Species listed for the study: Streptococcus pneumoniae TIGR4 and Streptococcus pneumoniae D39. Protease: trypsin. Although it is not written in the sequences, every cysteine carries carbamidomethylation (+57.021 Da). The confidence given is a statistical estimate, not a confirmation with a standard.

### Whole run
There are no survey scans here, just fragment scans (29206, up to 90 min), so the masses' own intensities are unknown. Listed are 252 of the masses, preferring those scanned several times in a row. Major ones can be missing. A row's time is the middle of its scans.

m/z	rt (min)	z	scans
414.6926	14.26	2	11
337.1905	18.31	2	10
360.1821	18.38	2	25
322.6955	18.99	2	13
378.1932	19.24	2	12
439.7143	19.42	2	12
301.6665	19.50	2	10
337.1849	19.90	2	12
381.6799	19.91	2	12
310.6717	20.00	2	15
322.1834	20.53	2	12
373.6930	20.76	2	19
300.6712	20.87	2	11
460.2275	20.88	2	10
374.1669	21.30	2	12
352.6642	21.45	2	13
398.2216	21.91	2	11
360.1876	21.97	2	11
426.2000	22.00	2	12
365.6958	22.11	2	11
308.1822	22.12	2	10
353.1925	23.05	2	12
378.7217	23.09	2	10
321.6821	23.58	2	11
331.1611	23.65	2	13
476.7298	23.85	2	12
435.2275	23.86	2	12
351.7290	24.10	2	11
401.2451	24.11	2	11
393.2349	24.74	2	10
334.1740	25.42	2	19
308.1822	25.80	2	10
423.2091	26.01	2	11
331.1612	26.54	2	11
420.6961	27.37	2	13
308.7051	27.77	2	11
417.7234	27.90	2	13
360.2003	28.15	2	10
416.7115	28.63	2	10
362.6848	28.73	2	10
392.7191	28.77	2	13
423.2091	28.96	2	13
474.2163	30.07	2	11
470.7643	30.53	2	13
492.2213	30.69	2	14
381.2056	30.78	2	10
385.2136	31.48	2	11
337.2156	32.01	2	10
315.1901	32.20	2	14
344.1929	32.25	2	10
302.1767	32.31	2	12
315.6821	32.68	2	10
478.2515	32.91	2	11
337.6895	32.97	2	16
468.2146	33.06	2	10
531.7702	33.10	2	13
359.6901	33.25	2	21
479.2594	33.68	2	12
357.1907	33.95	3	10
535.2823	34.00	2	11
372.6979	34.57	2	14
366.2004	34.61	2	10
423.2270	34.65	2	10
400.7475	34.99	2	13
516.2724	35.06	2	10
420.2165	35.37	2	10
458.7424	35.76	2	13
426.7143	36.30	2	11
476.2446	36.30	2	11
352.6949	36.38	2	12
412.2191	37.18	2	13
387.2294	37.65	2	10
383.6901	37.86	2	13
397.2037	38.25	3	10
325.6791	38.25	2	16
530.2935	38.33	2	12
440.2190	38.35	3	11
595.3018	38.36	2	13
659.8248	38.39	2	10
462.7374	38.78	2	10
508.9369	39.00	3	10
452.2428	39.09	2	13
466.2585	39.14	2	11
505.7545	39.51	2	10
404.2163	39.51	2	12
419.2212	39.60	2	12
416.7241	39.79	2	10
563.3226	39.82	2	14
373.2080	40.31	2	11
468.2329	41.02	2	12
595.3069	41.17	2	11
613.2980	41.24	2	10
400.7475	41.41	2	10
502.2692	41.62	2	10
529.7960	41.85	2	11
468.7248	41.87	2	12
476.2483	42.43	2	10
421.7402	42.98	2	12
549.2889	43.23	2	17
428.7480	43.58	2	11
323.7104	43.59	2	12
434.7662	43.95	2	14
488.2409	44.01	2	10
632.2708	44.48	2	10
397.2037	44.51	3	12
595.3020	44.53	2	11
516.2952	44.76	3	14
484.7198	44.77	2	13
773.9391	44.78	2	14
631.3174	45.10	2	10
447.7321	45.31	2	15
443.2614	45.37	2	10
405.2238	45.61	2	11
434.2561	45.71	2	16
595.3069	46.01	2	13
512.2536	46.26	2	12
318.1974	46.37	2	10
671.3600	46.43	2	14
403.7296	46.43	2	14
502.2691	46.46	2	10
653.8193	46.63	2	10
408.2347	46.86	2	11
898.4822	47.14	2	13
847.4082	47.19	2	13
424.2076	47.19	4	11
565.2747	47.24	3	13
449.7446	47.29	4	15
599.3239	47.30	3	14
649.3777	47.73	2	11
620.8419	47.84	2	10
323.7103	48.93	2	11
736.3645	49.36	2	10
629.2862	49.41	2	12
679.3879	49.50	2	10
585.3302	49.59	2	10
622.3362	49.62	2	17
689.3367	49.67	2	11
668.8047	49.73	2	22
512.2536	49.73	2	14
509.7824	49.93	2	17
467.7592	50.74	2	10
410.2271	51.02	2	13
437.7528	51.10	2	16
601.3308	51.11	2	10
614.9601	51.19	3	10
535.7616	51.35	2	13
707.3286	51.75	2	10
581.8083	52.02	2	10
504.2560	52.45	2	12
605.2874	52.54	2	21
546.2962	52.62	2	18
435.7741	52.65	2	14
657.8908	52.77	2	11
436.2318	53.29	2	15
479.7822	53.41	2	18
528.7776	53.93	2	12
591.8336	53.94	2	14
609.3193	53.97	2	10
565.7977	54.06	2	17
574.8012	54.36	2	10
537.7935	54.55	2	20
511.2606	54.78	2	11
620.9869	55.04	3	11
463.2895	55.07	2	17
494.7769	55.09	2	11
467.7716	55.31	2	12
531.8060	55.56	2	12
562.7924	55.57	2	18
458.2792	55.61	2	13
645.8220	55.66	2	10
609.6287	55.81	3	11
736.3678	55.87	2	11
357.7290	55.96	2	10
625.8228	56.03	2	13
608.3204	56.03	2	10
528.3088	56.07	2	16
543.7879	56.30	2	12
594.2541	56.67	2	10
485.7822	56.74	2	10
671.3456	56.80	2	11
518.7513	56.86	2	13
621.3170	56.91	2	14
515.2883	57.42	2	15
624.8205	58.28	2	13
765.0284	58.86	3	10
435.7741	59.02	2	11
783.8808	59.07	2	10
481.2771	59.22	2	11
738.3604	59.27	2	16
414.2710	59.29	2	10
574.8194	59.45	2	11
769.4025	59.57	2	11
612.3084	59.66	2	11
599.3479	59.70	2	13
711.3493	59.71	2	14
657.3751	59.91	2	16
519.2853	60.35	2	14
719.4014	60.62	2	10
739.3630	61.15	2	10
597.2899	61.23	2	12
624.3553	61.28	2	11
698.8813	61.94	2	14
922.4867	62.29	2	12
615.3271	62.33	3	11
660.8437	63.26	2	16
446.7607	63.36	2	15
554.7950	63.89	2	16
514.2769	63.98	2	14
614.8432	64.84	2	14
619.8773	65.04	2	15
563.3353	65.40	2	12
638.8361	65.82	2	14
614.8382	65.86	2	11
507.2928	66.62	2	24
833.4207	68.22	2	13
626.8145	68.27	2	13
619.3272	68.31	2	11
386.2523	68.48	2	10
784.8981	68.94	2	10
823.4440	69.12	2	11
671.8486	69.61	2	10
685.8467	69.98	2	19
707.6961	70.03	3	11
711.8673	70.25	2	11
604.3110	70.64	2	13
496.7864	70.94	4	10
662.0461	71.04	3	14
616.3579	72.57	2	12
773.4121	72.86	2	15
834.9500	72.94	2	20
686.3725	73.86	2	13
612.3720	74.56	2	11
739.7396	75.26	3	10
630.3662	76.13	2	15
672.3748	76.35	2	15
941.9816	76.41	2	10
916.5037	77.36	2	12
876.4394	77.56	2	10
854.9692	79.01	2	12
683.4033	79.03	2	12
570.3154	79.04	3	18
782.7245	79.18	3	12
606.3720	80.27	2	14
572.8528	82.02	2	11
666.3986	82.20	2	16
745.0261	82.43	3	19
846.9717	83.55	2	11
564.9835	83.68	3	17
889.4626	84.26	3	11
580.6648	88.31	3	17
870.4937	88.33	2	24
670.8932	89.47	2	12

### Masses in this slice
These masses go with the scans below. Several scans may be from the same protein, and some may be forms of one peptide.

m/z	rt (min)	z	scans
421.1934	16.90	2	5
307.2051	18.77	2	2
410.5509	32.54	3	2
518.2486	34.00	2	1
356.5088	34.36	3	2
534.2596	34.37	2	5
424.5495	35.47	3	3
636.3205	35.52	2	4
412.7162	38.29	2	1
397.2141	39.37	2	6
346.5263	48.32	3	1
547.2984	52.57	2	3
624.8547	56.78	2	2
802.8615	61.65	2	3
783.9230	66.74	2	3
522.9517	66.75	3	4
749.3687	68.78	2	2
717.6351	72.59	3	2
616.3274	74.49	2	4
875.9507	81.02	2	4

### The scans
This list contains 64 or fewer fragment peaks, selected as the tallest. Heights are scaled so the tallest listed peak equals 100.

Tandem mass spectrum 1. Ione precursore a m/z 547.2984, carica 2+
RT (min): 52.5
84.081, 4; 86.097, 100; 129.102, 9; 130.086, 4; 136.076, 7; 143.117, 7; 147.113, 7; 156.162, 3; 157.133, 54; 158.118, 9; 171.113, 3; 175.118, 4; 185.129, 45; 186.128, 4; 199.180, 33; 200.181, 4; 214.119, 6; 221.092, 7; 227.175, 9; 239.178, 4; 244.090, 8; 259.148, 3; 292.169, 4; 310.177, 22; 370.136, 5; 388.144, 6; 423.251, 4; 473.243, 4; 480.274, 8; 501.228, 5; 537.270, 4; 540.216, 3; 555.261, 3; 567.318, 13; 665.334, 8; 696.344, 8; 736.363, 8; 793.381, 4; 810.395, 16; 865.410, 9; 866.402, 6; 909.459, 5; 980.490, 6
Likeliest peptide: LAVNESGIYK
Match probability: 99%
Alternative assignments: n/a
From: Glutamate--tRNA ligase (gltX, Q04IA3)
Peak identities: 147.113 [y1] | 310.177 [y2] | 423.251 [y3] | 480.274 [y4] | 567.318 [y5] | 696.344 [y6] | 810.395 [y7] | 909.459 [y8] | 980.490 [y9] | 185.129 [b2] | 129.102 [y1-H2O] | 130.086 [y1-NH3] | 793.381 [y7-NH3] | 157.133 [a2] | 143.117 [AV-CO internal] | 171.113 [AV internal] | 214.119 [VN internal] | 244.090 [NE internal] | 388.144 [NESG internal] | 84.081 [K-NH3 immonium] | 86.097 [L/I immonium] | 136.076 [Y immonium]

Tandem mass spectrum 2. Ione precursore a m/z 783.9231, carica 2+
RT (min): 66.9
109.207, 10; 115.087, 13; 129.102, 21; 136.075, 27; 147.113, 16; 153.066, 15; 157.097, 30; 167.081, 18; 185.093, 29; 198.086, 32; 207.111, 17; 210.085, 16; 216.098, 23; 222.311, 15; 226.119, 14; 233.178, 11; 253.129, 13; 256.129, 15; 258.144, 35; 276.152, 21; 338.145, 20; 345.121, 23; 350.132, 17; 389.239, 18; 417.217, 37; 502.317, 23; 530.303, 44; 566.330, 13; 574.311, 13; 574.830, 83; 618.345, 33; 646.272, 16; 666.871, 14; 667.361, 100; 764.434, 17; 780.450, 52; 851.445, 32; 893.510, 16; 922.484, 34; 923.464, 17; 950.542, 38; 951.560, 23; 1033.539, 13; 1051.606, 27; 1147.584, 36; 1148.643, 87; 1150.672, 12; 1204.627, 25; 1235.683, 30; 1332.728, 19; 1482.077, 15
Likeliest peptide: YAPSPTGLLHIGNAR
Match probability: 99%
Alternative assignments: n/a
From: Glutamate--tRNA ligase (gltX, Q04IA3)
Peak identities: 417.217 [y4] | 530.303 [y5] | 667.361 [y6] | 780.450 [y7] | 950.542 [y9] | 1051.606 [y10] | 1148.643 [y11] | 574.830 [y11^2+] | 1235.683 [y12] | 618.345 [y12^2+] | 1332.728 [y13] | 666.871 [y13^2+] | 207.111 [a2] | 157.097 [PS-CO internal] | 167.081 [PS-H2O internal] | 185.093 [PS internal] | 256.129 [APS internal] | 136.075 [Y immonium]
Likely also present: AGSM[Oxidation]GPQASFDLLEK (2+), giving 147.113 [y1] | 216.098 [b3] | 389.239 [y3] | 851.445 [y7] | 922.484 [y8]

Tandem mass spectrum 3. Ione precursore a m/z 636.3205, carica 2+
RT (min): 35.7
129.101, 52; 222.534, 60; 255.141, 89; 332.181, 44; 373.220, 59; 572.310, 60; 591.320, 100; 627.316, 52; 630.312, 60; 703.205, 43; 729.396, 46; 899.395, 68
Likeliest peptide: ERQEVAGETPR
Match probability: 90%
Alternative assignments: n/a
From: Glutamate--tRNA ligase (gltX, Q04IA3)
Peak identities: 373.220 [y3] | 630.312 [y6] | 729.396 [y7] | 255.141 [y2-NH3] | 627.316 [parent-H2O^2+]

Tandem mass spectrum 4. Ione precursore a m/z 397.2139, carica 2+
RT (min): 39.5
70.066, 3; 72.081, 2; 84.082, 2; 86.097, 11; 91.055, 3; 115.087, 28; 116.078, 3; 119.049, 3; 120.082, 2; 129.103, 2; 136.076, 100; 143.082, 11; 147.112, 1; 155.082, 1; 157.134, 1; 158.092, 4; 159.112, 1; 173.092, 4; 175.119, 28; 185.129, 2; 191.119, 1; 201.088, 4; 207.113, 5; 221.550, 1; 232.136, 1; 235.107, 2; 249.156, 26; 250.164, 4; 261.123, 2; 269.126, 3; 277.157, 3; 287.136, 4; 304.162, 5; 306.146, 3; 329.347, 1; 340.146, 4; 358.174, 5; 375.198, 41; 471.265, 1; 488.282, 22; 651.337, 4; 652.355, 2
Likeliest peptide: AAYIAER
Match probability: 99%
Alternative assignments: n/a
From: Glutamate--tRNA ligase (gltX, Q04IA3)
Peak identities: 175.119 [y1] | 304.162 [y2] | 375.198 [y3] | 488.282 [y4] | 143.082 [b2] | 306.146 [b3] | 158.092 [y1-NH3] | 287.136 [y2-NH3] | 358.174 [y3-NH3] | 115.087 [a2] | 157.134 [IA-CO internal] | 173.092 [AE-CO internal] | 185.129 [IA internal] | 201.088 [AE internal] | 207.113 [AY-CO internal] | 235.107 [AY internal] | 277.157 [YI internal] | 86.097 [L/I immonium] | 136.076 [Y immonium]

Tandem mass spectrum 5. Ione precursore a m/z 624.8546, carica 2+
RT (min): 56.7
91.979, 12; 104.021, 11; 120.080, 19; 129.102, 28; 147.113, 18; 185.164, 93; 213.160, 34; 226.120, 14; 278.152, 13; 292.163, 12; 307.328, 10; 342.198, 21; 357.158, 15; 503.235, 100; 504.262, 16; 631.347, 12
Likeliest peptide: LVELYKPQMK
Match probability: 90%
Alternative assignments: n/a
From: Glutamate--tRNA ligase (gltX, Q04IA3)
Peak identities: 147.113 [y1] | 278.152 [y2] | 213.160 [b2] | 342.198 [b3] | 129.102 [y1-H2O] | 185.164 [a2] | 226.120 [PQ internal] | 357.158 [PQM internal]

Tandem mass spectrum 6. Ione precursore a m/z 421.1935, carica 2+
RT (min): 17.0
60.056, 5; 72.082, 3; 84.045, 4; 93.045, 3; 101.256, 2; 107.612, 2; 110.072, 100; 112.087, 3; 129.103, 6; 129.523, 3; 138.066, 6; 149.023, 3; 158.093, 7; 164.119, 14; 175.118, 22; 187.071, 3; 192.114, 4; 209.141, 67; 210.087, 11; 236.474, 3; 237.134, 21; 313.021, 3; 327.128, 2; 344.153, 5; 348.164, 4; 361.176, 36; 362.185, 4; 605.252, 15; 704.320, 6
Likeliest peptide: HVEDGER
Match probability: 99%
Alternative assignments: n/a
From: Glutamate--tRNA ligase (gltX, Q04IA3)
Peak identities: 175.118 [y1] | 605.252 [y5] | 704.320 [y6] | 237.134 [b2] | 158.093 [y1-NH3] | 344.153 [y3-NH3] | 348.164 [b3-H2O] | 209.141 [a2] | 187.071 [GE internal] | 72.082 [V immonium] | 84.045 [E-H2O immonium] | 110.072 [H immonium] | 112.087 [R-NH3 immonium]

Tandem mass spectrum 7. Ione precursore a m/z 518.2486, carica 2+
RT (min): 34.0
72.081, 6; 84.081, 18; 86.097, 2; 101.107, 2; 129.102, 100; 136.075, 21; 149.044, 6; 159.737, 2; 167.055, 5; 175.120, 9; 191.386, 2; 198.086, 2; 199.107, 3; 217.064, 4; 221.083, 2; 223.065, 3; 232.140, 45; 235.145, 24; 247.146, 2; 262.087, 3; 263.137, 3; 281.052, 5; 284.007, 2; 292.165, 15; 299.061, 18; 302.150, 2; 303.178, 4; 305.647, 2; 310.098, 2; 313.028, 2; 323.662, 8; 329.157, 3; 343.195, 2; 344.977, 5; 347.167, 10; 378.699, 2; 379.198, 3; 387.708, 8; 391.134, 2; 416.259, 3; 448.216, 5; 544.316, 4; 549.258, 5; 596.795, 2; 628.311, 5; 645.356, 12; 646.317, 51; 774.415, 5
Likeliest peptide: M[Oxidation]NETQIQR
Match probability: 90%
Alternative assignments: n/a
From: UPF0340 protein SPD_0576 (SPD_0576, Q04LM3) (or a close relative)
Peak identities: 175.120 [y1] | 303.178 [y2] | 416.259 [y3] | 544.316 [y4] | 645.356 [y5] | 774.415 [y6] | 387.708 [y6^2+] | 262.087 [b2] | 391.134 [b3] | 378.699 [y6-H2O^2+] | 379.198 [y6-NH3^2+] | 198.086 [b2-CH4SO] | 86.097 [L/I immonium]

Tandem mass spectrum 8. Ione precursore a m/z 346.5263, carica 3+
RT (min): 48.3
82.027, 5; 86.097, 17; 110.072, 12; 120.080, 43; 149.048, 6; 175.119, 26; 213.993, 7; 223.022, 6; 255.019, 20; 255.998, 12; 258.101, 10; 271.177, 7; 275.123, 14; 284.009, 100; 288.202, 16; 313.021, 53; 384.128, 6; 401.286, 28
Likeliest peptide: HHGGTFLIR
Match probability: 50%
Alternative assignments: HHGGTFIIR 50%
From: Glutamate--tRNA ligase (gltX, Q04IA3)
Peak identities (top candidate): 175.119 [y1] | 288.202 [y2] | 401.286 [y3] | 275.123 [b2] | 271.177 [y2-NH3] | 86.097 [L/I immonium] | 110.072 [H immonium] | 120.080 [F immonium]

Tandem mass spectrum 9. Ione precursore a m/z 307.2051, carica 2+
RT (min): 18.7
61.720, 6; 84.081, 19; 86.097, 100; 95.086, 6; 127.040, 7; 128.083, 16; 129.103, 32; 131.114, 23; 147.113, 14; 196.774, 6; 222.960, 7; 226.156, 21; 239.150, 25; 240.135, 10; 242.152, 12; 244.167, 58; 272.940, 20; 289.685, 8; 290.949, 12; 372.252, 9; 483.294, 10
Likeliest peptide: unknown

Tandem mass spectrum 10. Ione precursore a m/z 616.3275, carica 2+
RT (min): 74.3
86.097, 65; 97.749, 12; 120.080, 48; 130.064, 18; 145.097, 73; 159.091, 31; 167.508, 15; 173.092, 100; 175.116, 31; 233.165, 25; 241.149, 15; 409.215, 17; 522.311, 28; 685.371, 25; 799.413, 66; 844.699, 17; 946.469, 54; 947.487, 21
Likeliest peptide: TALFNYLYAR
Match probability: 99%
Alternative assignments: n/a
From: Glutamate--tRNA ligase (gltX, Q04IA3)
Peak identities: 175.116 [y1] | 409.215 [y3] | 522.311 [y4] | 685.371 [y5] | 799.413 [y6] | 946.469 [y7] | 173.092 [b2] | 145.097 [a2] | 86.097 [L/I immonium] | 120.080 [F immonium]

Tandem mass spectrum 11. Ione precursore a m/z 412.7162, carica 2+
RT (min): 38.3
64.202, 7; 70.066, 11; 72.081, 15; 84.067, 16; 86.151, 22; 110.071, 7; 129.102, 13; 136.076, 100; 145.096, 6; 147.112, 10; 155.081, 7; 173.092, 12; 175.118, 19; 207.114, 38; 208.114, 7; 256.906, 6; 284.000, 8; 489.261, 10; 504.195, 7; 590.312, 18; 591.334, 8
Likeliest peptide: no reliable match

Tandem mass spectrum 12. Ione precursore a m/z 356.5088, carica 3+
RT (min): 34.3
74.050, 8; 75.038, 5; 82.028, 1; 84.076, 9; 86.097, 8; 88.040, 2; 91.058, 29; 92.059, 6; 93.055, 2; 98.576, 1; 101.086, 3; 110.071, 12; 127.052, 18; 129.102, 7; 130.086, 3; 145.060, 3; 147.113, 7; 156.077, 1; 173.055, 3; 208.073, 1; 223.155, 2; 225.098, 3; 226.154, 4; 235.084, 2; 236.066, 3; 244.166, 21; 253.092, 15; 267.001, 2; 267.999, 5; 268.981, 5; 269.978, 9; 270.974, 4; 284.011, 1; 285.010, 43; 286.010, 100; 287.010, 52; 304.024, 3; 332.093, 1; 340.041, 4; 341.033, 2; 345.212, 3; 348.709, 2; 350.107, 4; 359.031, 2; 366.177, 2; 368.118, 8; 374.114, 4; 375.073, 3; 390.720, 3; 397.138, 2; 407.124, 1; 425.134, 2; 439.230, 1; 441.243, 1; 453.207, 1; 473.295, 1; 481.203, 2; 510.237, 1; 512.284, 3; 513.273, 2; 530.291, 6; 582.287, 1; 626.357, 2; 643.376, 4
Likeliest peptide: GDDHIANTPK
Match probability: 99%
Alternative assignments: n/a
From: Glutamate--tRNA ligase (gltX, Q04IA3)
Peak identities: 147.113 [y1] | 244.166 [y2] | 345.212 [y3] | 530.291 [y5] | 643.376 [y6] | 390.720 [y7^2+] | 173.055 [b2] | 129.102 [y1-H2O] | 130.086 [y1-NH3] | 226.154 [y2-H2O] | 441.243 [y4-H2O] | 512.284 [y5-H2O] | 439.230 [y8-H2O^2+] | 145.060 [a2] | 86.097 [L/I immonium] | 88.040 [D immonium] | 110.071 [H immonium]

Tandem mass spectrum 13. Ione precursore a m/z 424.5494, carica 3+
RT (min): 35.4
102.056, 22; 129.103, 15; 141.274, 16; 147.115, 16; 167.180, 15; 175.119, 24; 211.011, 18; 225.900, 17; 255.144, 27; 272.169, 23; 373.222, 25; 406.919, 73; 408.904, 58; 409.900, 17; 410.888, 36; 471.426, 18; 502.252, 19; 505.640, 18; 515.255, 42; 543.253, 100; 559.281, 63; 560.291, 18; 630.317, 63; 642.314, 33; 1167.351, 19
Likeliest peptide: ERQEVAGETPR
Match probability: 99%
Alternative assignments: n/a
From: Glutamate--tRNA ligase (gltX, Q04IA3)
Peak identities: 175.119 [y1] | 272.169 [y2] | 373.222 [y3] | 559.281 [y5] | 630.317 [y6] | 543.253 [b4] | 642.314 [b5] | 255.144 [y2-NH3] | 102.056 [a1] | 515.255 [a4]

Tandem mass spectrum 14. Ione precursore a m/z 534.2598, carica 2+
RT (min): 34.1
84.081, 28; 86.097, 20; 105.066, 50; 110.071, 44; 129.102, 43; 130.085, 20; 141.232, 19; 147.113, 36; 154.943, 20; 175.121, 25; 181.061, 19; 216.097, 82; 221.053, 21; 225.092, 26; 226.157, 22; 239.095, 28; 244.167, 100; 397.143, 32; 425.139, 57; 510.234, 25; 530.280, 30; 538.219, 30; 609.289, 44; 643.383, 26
The same neutral mass as scan 12, in a different charge state and at about the same time. Recurring here: that scan's y1, y2 and y6.
Likeliest peptide: GDDHIANTPK
Match probability: 90%
Alternative assignments: n/a
From: Glutamate--tRNA ligase (gltX, Q04IA3)
Peak identities: 147.113 [y1] | 244.167 [y2] | 643.383 [y6] | 425.139 [b4] | 538.219 [b5] | 129.102 [y1-H2O] | 130.085 [y1-NH3] | 226.157 [y2-H2O] | 397.143 [a4] | 510.234 [a5] | 84.081 [K-NH3 immonium] | 86.097 [L/I immonium] | 110.071 [H immonium]

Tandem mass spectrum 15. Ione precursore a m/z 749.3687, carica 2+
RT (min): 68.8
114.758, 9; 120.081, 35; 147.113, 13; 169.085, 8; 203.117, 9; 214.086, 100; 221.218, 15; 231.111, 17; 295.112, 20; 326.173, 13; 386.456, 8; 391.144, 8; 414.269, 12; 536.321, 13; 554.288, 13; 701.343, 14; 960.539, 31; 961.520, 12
Likeliest peptide: FM[Oxidation]QDPVEVEFIK
Match probability: 90%
Alternative assignments: n/a
From: UPF0340 protein SPD_0576 (SPD_0576, Q04LM3) (or a close relative)
Peak identities: 147.113 [y1] | 960.539 [y8] | 295.112 [b2] | 231.111 [b2-CH4SO] | 326.173 [PVE internal] | 120.081 [F immonium]

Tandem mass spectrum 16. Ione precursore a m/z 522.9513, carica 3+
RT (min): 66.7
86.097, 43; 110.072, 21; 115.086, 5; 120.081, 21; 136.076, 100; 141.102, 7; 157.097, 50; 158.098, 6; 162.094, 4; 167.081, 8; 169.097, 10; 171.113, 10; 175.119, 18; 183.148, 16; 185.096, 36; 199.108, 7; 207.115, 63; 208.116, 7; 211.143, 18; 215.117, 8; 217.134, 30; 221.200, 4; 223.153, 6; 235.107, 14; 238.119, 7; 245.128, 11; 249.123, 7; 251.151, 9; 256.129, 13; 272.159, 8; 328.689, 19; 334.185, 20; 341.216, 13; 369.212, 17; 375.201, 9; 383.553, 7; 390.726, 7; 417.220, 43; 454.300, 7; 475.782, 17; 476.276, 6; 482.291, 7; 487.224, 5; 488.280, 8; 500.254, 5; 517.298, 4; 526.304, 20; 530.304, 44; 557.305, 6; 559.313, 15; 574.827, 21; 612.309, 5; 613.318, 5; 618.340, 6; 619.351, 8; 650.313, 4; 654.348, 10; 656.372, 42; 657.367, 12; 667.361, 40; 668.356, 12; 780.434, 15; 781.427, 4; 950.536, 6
The same neutral mass as scan 2, at another charge and at about the same time. The peaks in common include scan 2's y4, y5, y6, y11^2+ and y12^2+.
Likeliest peptide: YAPSPTGLLHIGNAR
Match probability: 99%
Alternative assignments: n/a
From: Glutamate--tRNA ligase (gltX, Q04IA3)
Peak identities: 175.119 [y1] | 417.220 [y4] | 530.304 [y5] | 667.361 [y6] | 334.185 [y6^2+] | 390.726 [y7^2+] | 475.782 [y9^2+] | 526.304 [y10^2+] | 574.827 [y11^2+] | 618.340 [y12^2+] | 235.107 [b2] | 517.298 [y10-H2O^2+] | 207.115 [a2] | 141.102 [AP-CO internal] | 169.097 [AP internal] | 171.113 [GL internal] | 199.108 [PT internal] | 223.153 [LH-CO internal] | 238.119 [APS-H2O internal] | 251.151 [LH internal] | 256.129 [APS internal] | 272.159 [TGL internal] | 369.212 [PTGL internal] | 619.351 [PTGLLH internal] | 86.097 [L/I immonium] | 110.072 [H immonium] | 136.076 [Y immonium] | 208.116 [a2 isotope]

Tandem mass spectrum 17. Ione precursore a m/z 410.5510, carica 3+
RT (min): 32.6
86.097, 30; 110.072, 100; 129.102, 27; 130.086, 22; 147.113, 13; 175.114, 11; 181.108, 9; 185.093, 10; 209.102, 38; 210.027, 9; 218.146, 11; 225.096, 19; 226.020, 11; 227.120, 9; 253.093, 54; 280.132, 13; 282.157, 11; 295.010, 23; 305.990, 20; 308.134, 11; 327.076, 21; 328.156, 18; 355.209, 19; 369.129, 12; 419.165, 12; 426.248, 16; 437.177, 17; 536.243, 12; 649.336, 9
Likeliest peptide: DHTTVIHAHAK
Match probability: 99%
Alternative assignments: n/a
From: Chromosomal replication initiator protein DnaA (dnaA, Q04N63)
Peak identities: 147.113 [y1] | 355.209 [y3] | 426.248 [y4] | 282.157 [y5^2+] | 253.093 [b2] | 129.102 [y1-H2O] | 130.086 [y1-NH3] | 437.177 [b4-H2O] | 536.243 [b5-H2O] | 649.336 [b6-H2O] | 225.096 [a2] | 181.108 [HA-CO internal] | 209.102 [HA internal] | 86.097 [L/I immonium] | 110.072 [H immonium]

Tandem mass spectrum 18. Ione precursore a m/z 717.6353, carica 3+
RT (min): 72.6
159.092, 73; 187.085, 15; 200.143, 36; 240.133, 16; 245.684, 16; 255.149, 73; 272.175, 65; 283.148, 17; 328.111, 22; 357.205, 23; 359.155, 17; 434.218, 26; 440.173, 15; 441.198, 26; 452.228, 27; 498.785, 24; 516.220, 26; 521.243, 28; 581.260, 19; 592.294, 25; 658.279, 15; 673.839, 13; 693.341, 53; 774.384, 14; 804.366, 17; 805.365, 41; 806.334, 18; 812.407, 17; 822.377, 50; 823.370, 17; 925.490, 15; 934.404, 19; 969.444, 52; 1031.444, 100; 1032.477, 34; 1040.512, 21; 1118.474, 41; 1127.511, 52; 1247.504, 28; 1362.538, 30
Likeliest peptide: WLGMDWDESPESHENYR
Match probability: 99%
Alternative assignments: n/a
From: Glutamate--tRNA ligase (gltX, Q04IA3)
Peak identities: 452.228 [y3] | 581.260 [y4] | 805.365 [y6] | 934.404 [y7] | 1031.444 [y8] | 516.220 [y8^2+] | 1118.474 [y9] | 1247.504 [y10] | 1362.538 [y11] | 272.175 [a2] | 159.092 [W immonium]
Likely also present: KVEKPDDLVSAFETASSEAK (3+), giving 434.218 [y4] | 812.407 [b7] | 822.377 [y8] | 925.490 [b8] | 969.444 [y9] | 1127.511 [y11]

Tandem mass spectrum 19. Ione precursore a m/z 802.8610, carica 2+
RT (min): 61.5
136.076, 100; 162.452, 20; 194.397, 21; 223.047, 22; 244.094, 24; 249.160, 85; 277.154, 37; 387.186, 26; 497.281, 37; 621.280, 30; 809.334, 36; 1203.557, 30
Likeliest peptide: YINEYLGMSEEEK
Match probability: 90%
Alternative assignments: n/a
From: Glutamate--tRNA ligase (gltX, Q04IA3)
Peak identities: 621.280 [y5] | 809.334 [y7] | 277.154 [b2] | 387.186 [y3-H2O] | 249.160 [a2] | 244.094 [NE internal] | 136.076 [Y immonium]

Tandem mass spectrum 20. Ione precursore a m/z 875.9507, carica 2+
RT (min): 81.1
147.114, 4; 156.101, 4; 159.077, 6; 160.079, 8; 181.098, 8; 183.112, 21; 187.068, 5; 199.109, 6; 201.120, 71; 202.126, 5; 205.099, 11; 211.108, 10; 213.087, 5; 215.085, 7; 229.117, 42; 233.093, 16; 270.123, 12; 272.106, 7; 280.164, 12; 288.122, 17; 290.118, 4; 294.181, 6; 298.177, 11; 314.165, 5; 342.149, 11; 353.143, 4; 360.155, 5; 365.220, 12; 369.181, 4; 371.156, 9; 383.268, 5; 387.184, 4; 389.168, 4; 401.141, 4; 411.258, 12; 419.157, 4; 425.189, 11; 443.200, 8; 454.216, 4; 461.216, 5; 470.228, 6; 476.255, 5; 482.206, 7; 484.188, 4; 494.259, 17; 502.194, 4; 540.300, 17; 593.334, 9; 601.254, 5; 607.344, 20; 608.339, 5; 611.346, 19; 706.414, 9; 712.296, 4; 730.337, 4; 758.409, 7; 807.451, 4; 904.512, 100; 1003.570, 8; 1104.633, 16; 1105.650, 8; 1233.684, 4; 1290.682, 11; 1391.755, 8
Likeliest peptide: EVMTGETVPTVLEAFK
Match probability: 99%
Alternative assignments: n/a
From: Glutamate--tRNA ligase (gltX, Q04IA3)
Peak identities: 147.114 [y1] | 294.181 [y2] | 365.220 [y3] | 494.259 [y4] | 607.344 [y5] | 706.414 [y6] | 807.451 [y7] | 904.512 [y8] | 1003.570 [y9] | 1104.633 [y10] | 1233.684 [y11] | 1290.682 [y12] | 1391.755 [y13] | 229.117 [b2] | 360.155 [b3] | 476.255 [y4-H2O] | 608.339 [y11-H2O^2+] | 211.108 [b2-H2O] | 342.149 [b3-H2O] | 443.200 [b4-H2O] | 201.120 [a2] | 159.077 [TG internal] | 181.098 [PT-H2O internal] | 199.109 [PT internal] | 272.106 [MTG-H2O internal] | 280.164 [TVP-H2O internal] | 290.118 [MTG internal] | 298.177 [TVP internal] | 387.184 [GETV internal] | 389.168 [TGET internal] | 411.258 [PTVL internal] | 419.157 [MTGE internal] | 540.300 [PTVLE internal]

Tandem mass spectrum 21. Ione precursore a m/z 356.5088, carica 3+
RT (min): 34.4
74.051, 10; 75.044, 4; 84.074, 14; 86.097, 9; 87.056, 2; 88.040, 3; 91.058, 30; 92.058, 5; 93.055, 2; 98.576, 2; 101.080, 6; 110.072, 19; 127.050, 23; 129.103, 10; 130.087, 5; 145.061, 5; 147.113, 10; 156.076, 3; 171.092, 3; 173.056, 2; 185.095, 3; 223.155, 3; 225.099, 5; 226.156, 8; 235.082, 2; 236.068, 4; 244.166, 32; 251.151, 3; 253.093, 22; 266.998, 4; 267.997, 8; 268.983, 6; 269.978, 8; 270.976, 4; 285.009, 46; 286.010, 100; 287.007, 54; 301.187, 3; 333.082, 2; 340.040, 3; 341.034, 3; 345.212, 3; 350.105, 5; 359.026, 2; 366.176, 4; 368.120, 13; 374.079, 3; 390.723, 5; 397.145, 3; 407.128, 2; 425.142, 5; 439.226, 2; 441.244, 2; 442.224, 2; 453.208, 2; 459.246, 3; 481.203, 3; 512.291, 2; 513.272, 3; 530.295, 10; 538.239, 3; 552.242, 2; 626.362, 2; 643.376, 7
Same precursor as scan 12 and at about the same time. The peaks in common include scan 12's b2, y1, y2, y3, y5, y6 and y7^2+.
Likeliest peptide: GDDHIANTPK
Match probability: 99%
Alternative assignments: n/a
From: Glutamate--tRNA ligase (gltX, Q04IA3)
Peak identities: 147.113 [y1] | 244.166 [y2] | 345.212 [y3] | 530.295 [y5] | 643.376 [y6] | 390.723 [y7^2+] | 173.056 [b2] | 425.142 [b4] | 129.103 [y1-H2O] | 130.087 [y1-NH3] | 226.156 [y2-H2O] | 441.244 [y4-H2O] | 513.272 [y5-NH3] | 439.226 [y8-H2O^2+] | 407.128 [b4-H2O] | 145.061 [a2] | 397.145 [a4] | 366.176 [DHI internal] | 368.120 [DDH internal] | 481.203 [DDHI internal] | 86.097 [L/I immonium] | 87.056 [N immonium] | 88.040 [D immonium] | 110.072 [H immonium]

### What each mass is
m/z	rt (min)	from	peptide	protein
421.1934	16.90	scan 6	HVEDGER	gltX
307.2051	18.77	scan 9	no label	-
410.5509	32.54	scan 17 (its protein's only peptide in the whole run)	DHTTVIHAHAK	dnaA (rests on one peptide)
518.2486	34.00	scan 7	M[Oxidation]NETQIQR	SPD_0576 (or a close relative)
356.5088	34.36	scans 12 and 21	GDDHIANTPK	gltX
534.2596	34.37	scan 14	GDDHIANTPK	gltX
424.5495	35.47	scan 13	ERQEVAGETPR	gltX
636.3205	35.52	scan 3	ERQEVAGETPR	gltX
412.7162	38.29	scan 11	no label	-
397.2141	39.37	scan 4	AAYIAER	gltX
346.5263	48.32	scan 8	HHGGTFLIR (I or L uncertain)	gltX
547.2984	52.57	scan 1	LAVNESGIYK	gltX
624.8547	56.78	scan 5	LVELYKPQMK	gltX
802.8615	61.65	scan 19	YINEYLGMSEEEK	gltX
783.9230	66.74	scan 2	YAPSPTGLLHIGNAR	gltX
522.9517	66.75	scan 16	YAPSPTGLLHIGNAR	gltX
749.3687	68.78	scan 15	FM[Oxidation]QDPVEVEFIK	SPD_0576 (or a close relative)
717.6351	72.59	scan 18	WLGMDWDESPESHENYR	gltX
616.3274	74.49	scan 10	TALFNYLYAR	gltX
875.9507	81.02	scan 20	EVMTGETVPTVLEAFK	gltX

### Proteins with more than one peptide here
- Scans 1, 2, 3, 4, 5, 6, 8, 10, 12, 13, 14, 16, 18, 19, 20 and 21: 12 peptides of Glutamate--tRNA ligase (gltX, Q04IA3). These scans cover residues 9-42, 51-57, 65-81, 117-147, 158-167, 217-226, 361-370 and 395-410 of its 486 residues.
- Scans 7 and 15: 2 peptides of UPF0340 protein SPD_0576 (SPD_0576, Q04LM3). These scans cover residues 1-8 and 116-127 of its 187 residues. Each could also come from a close relative.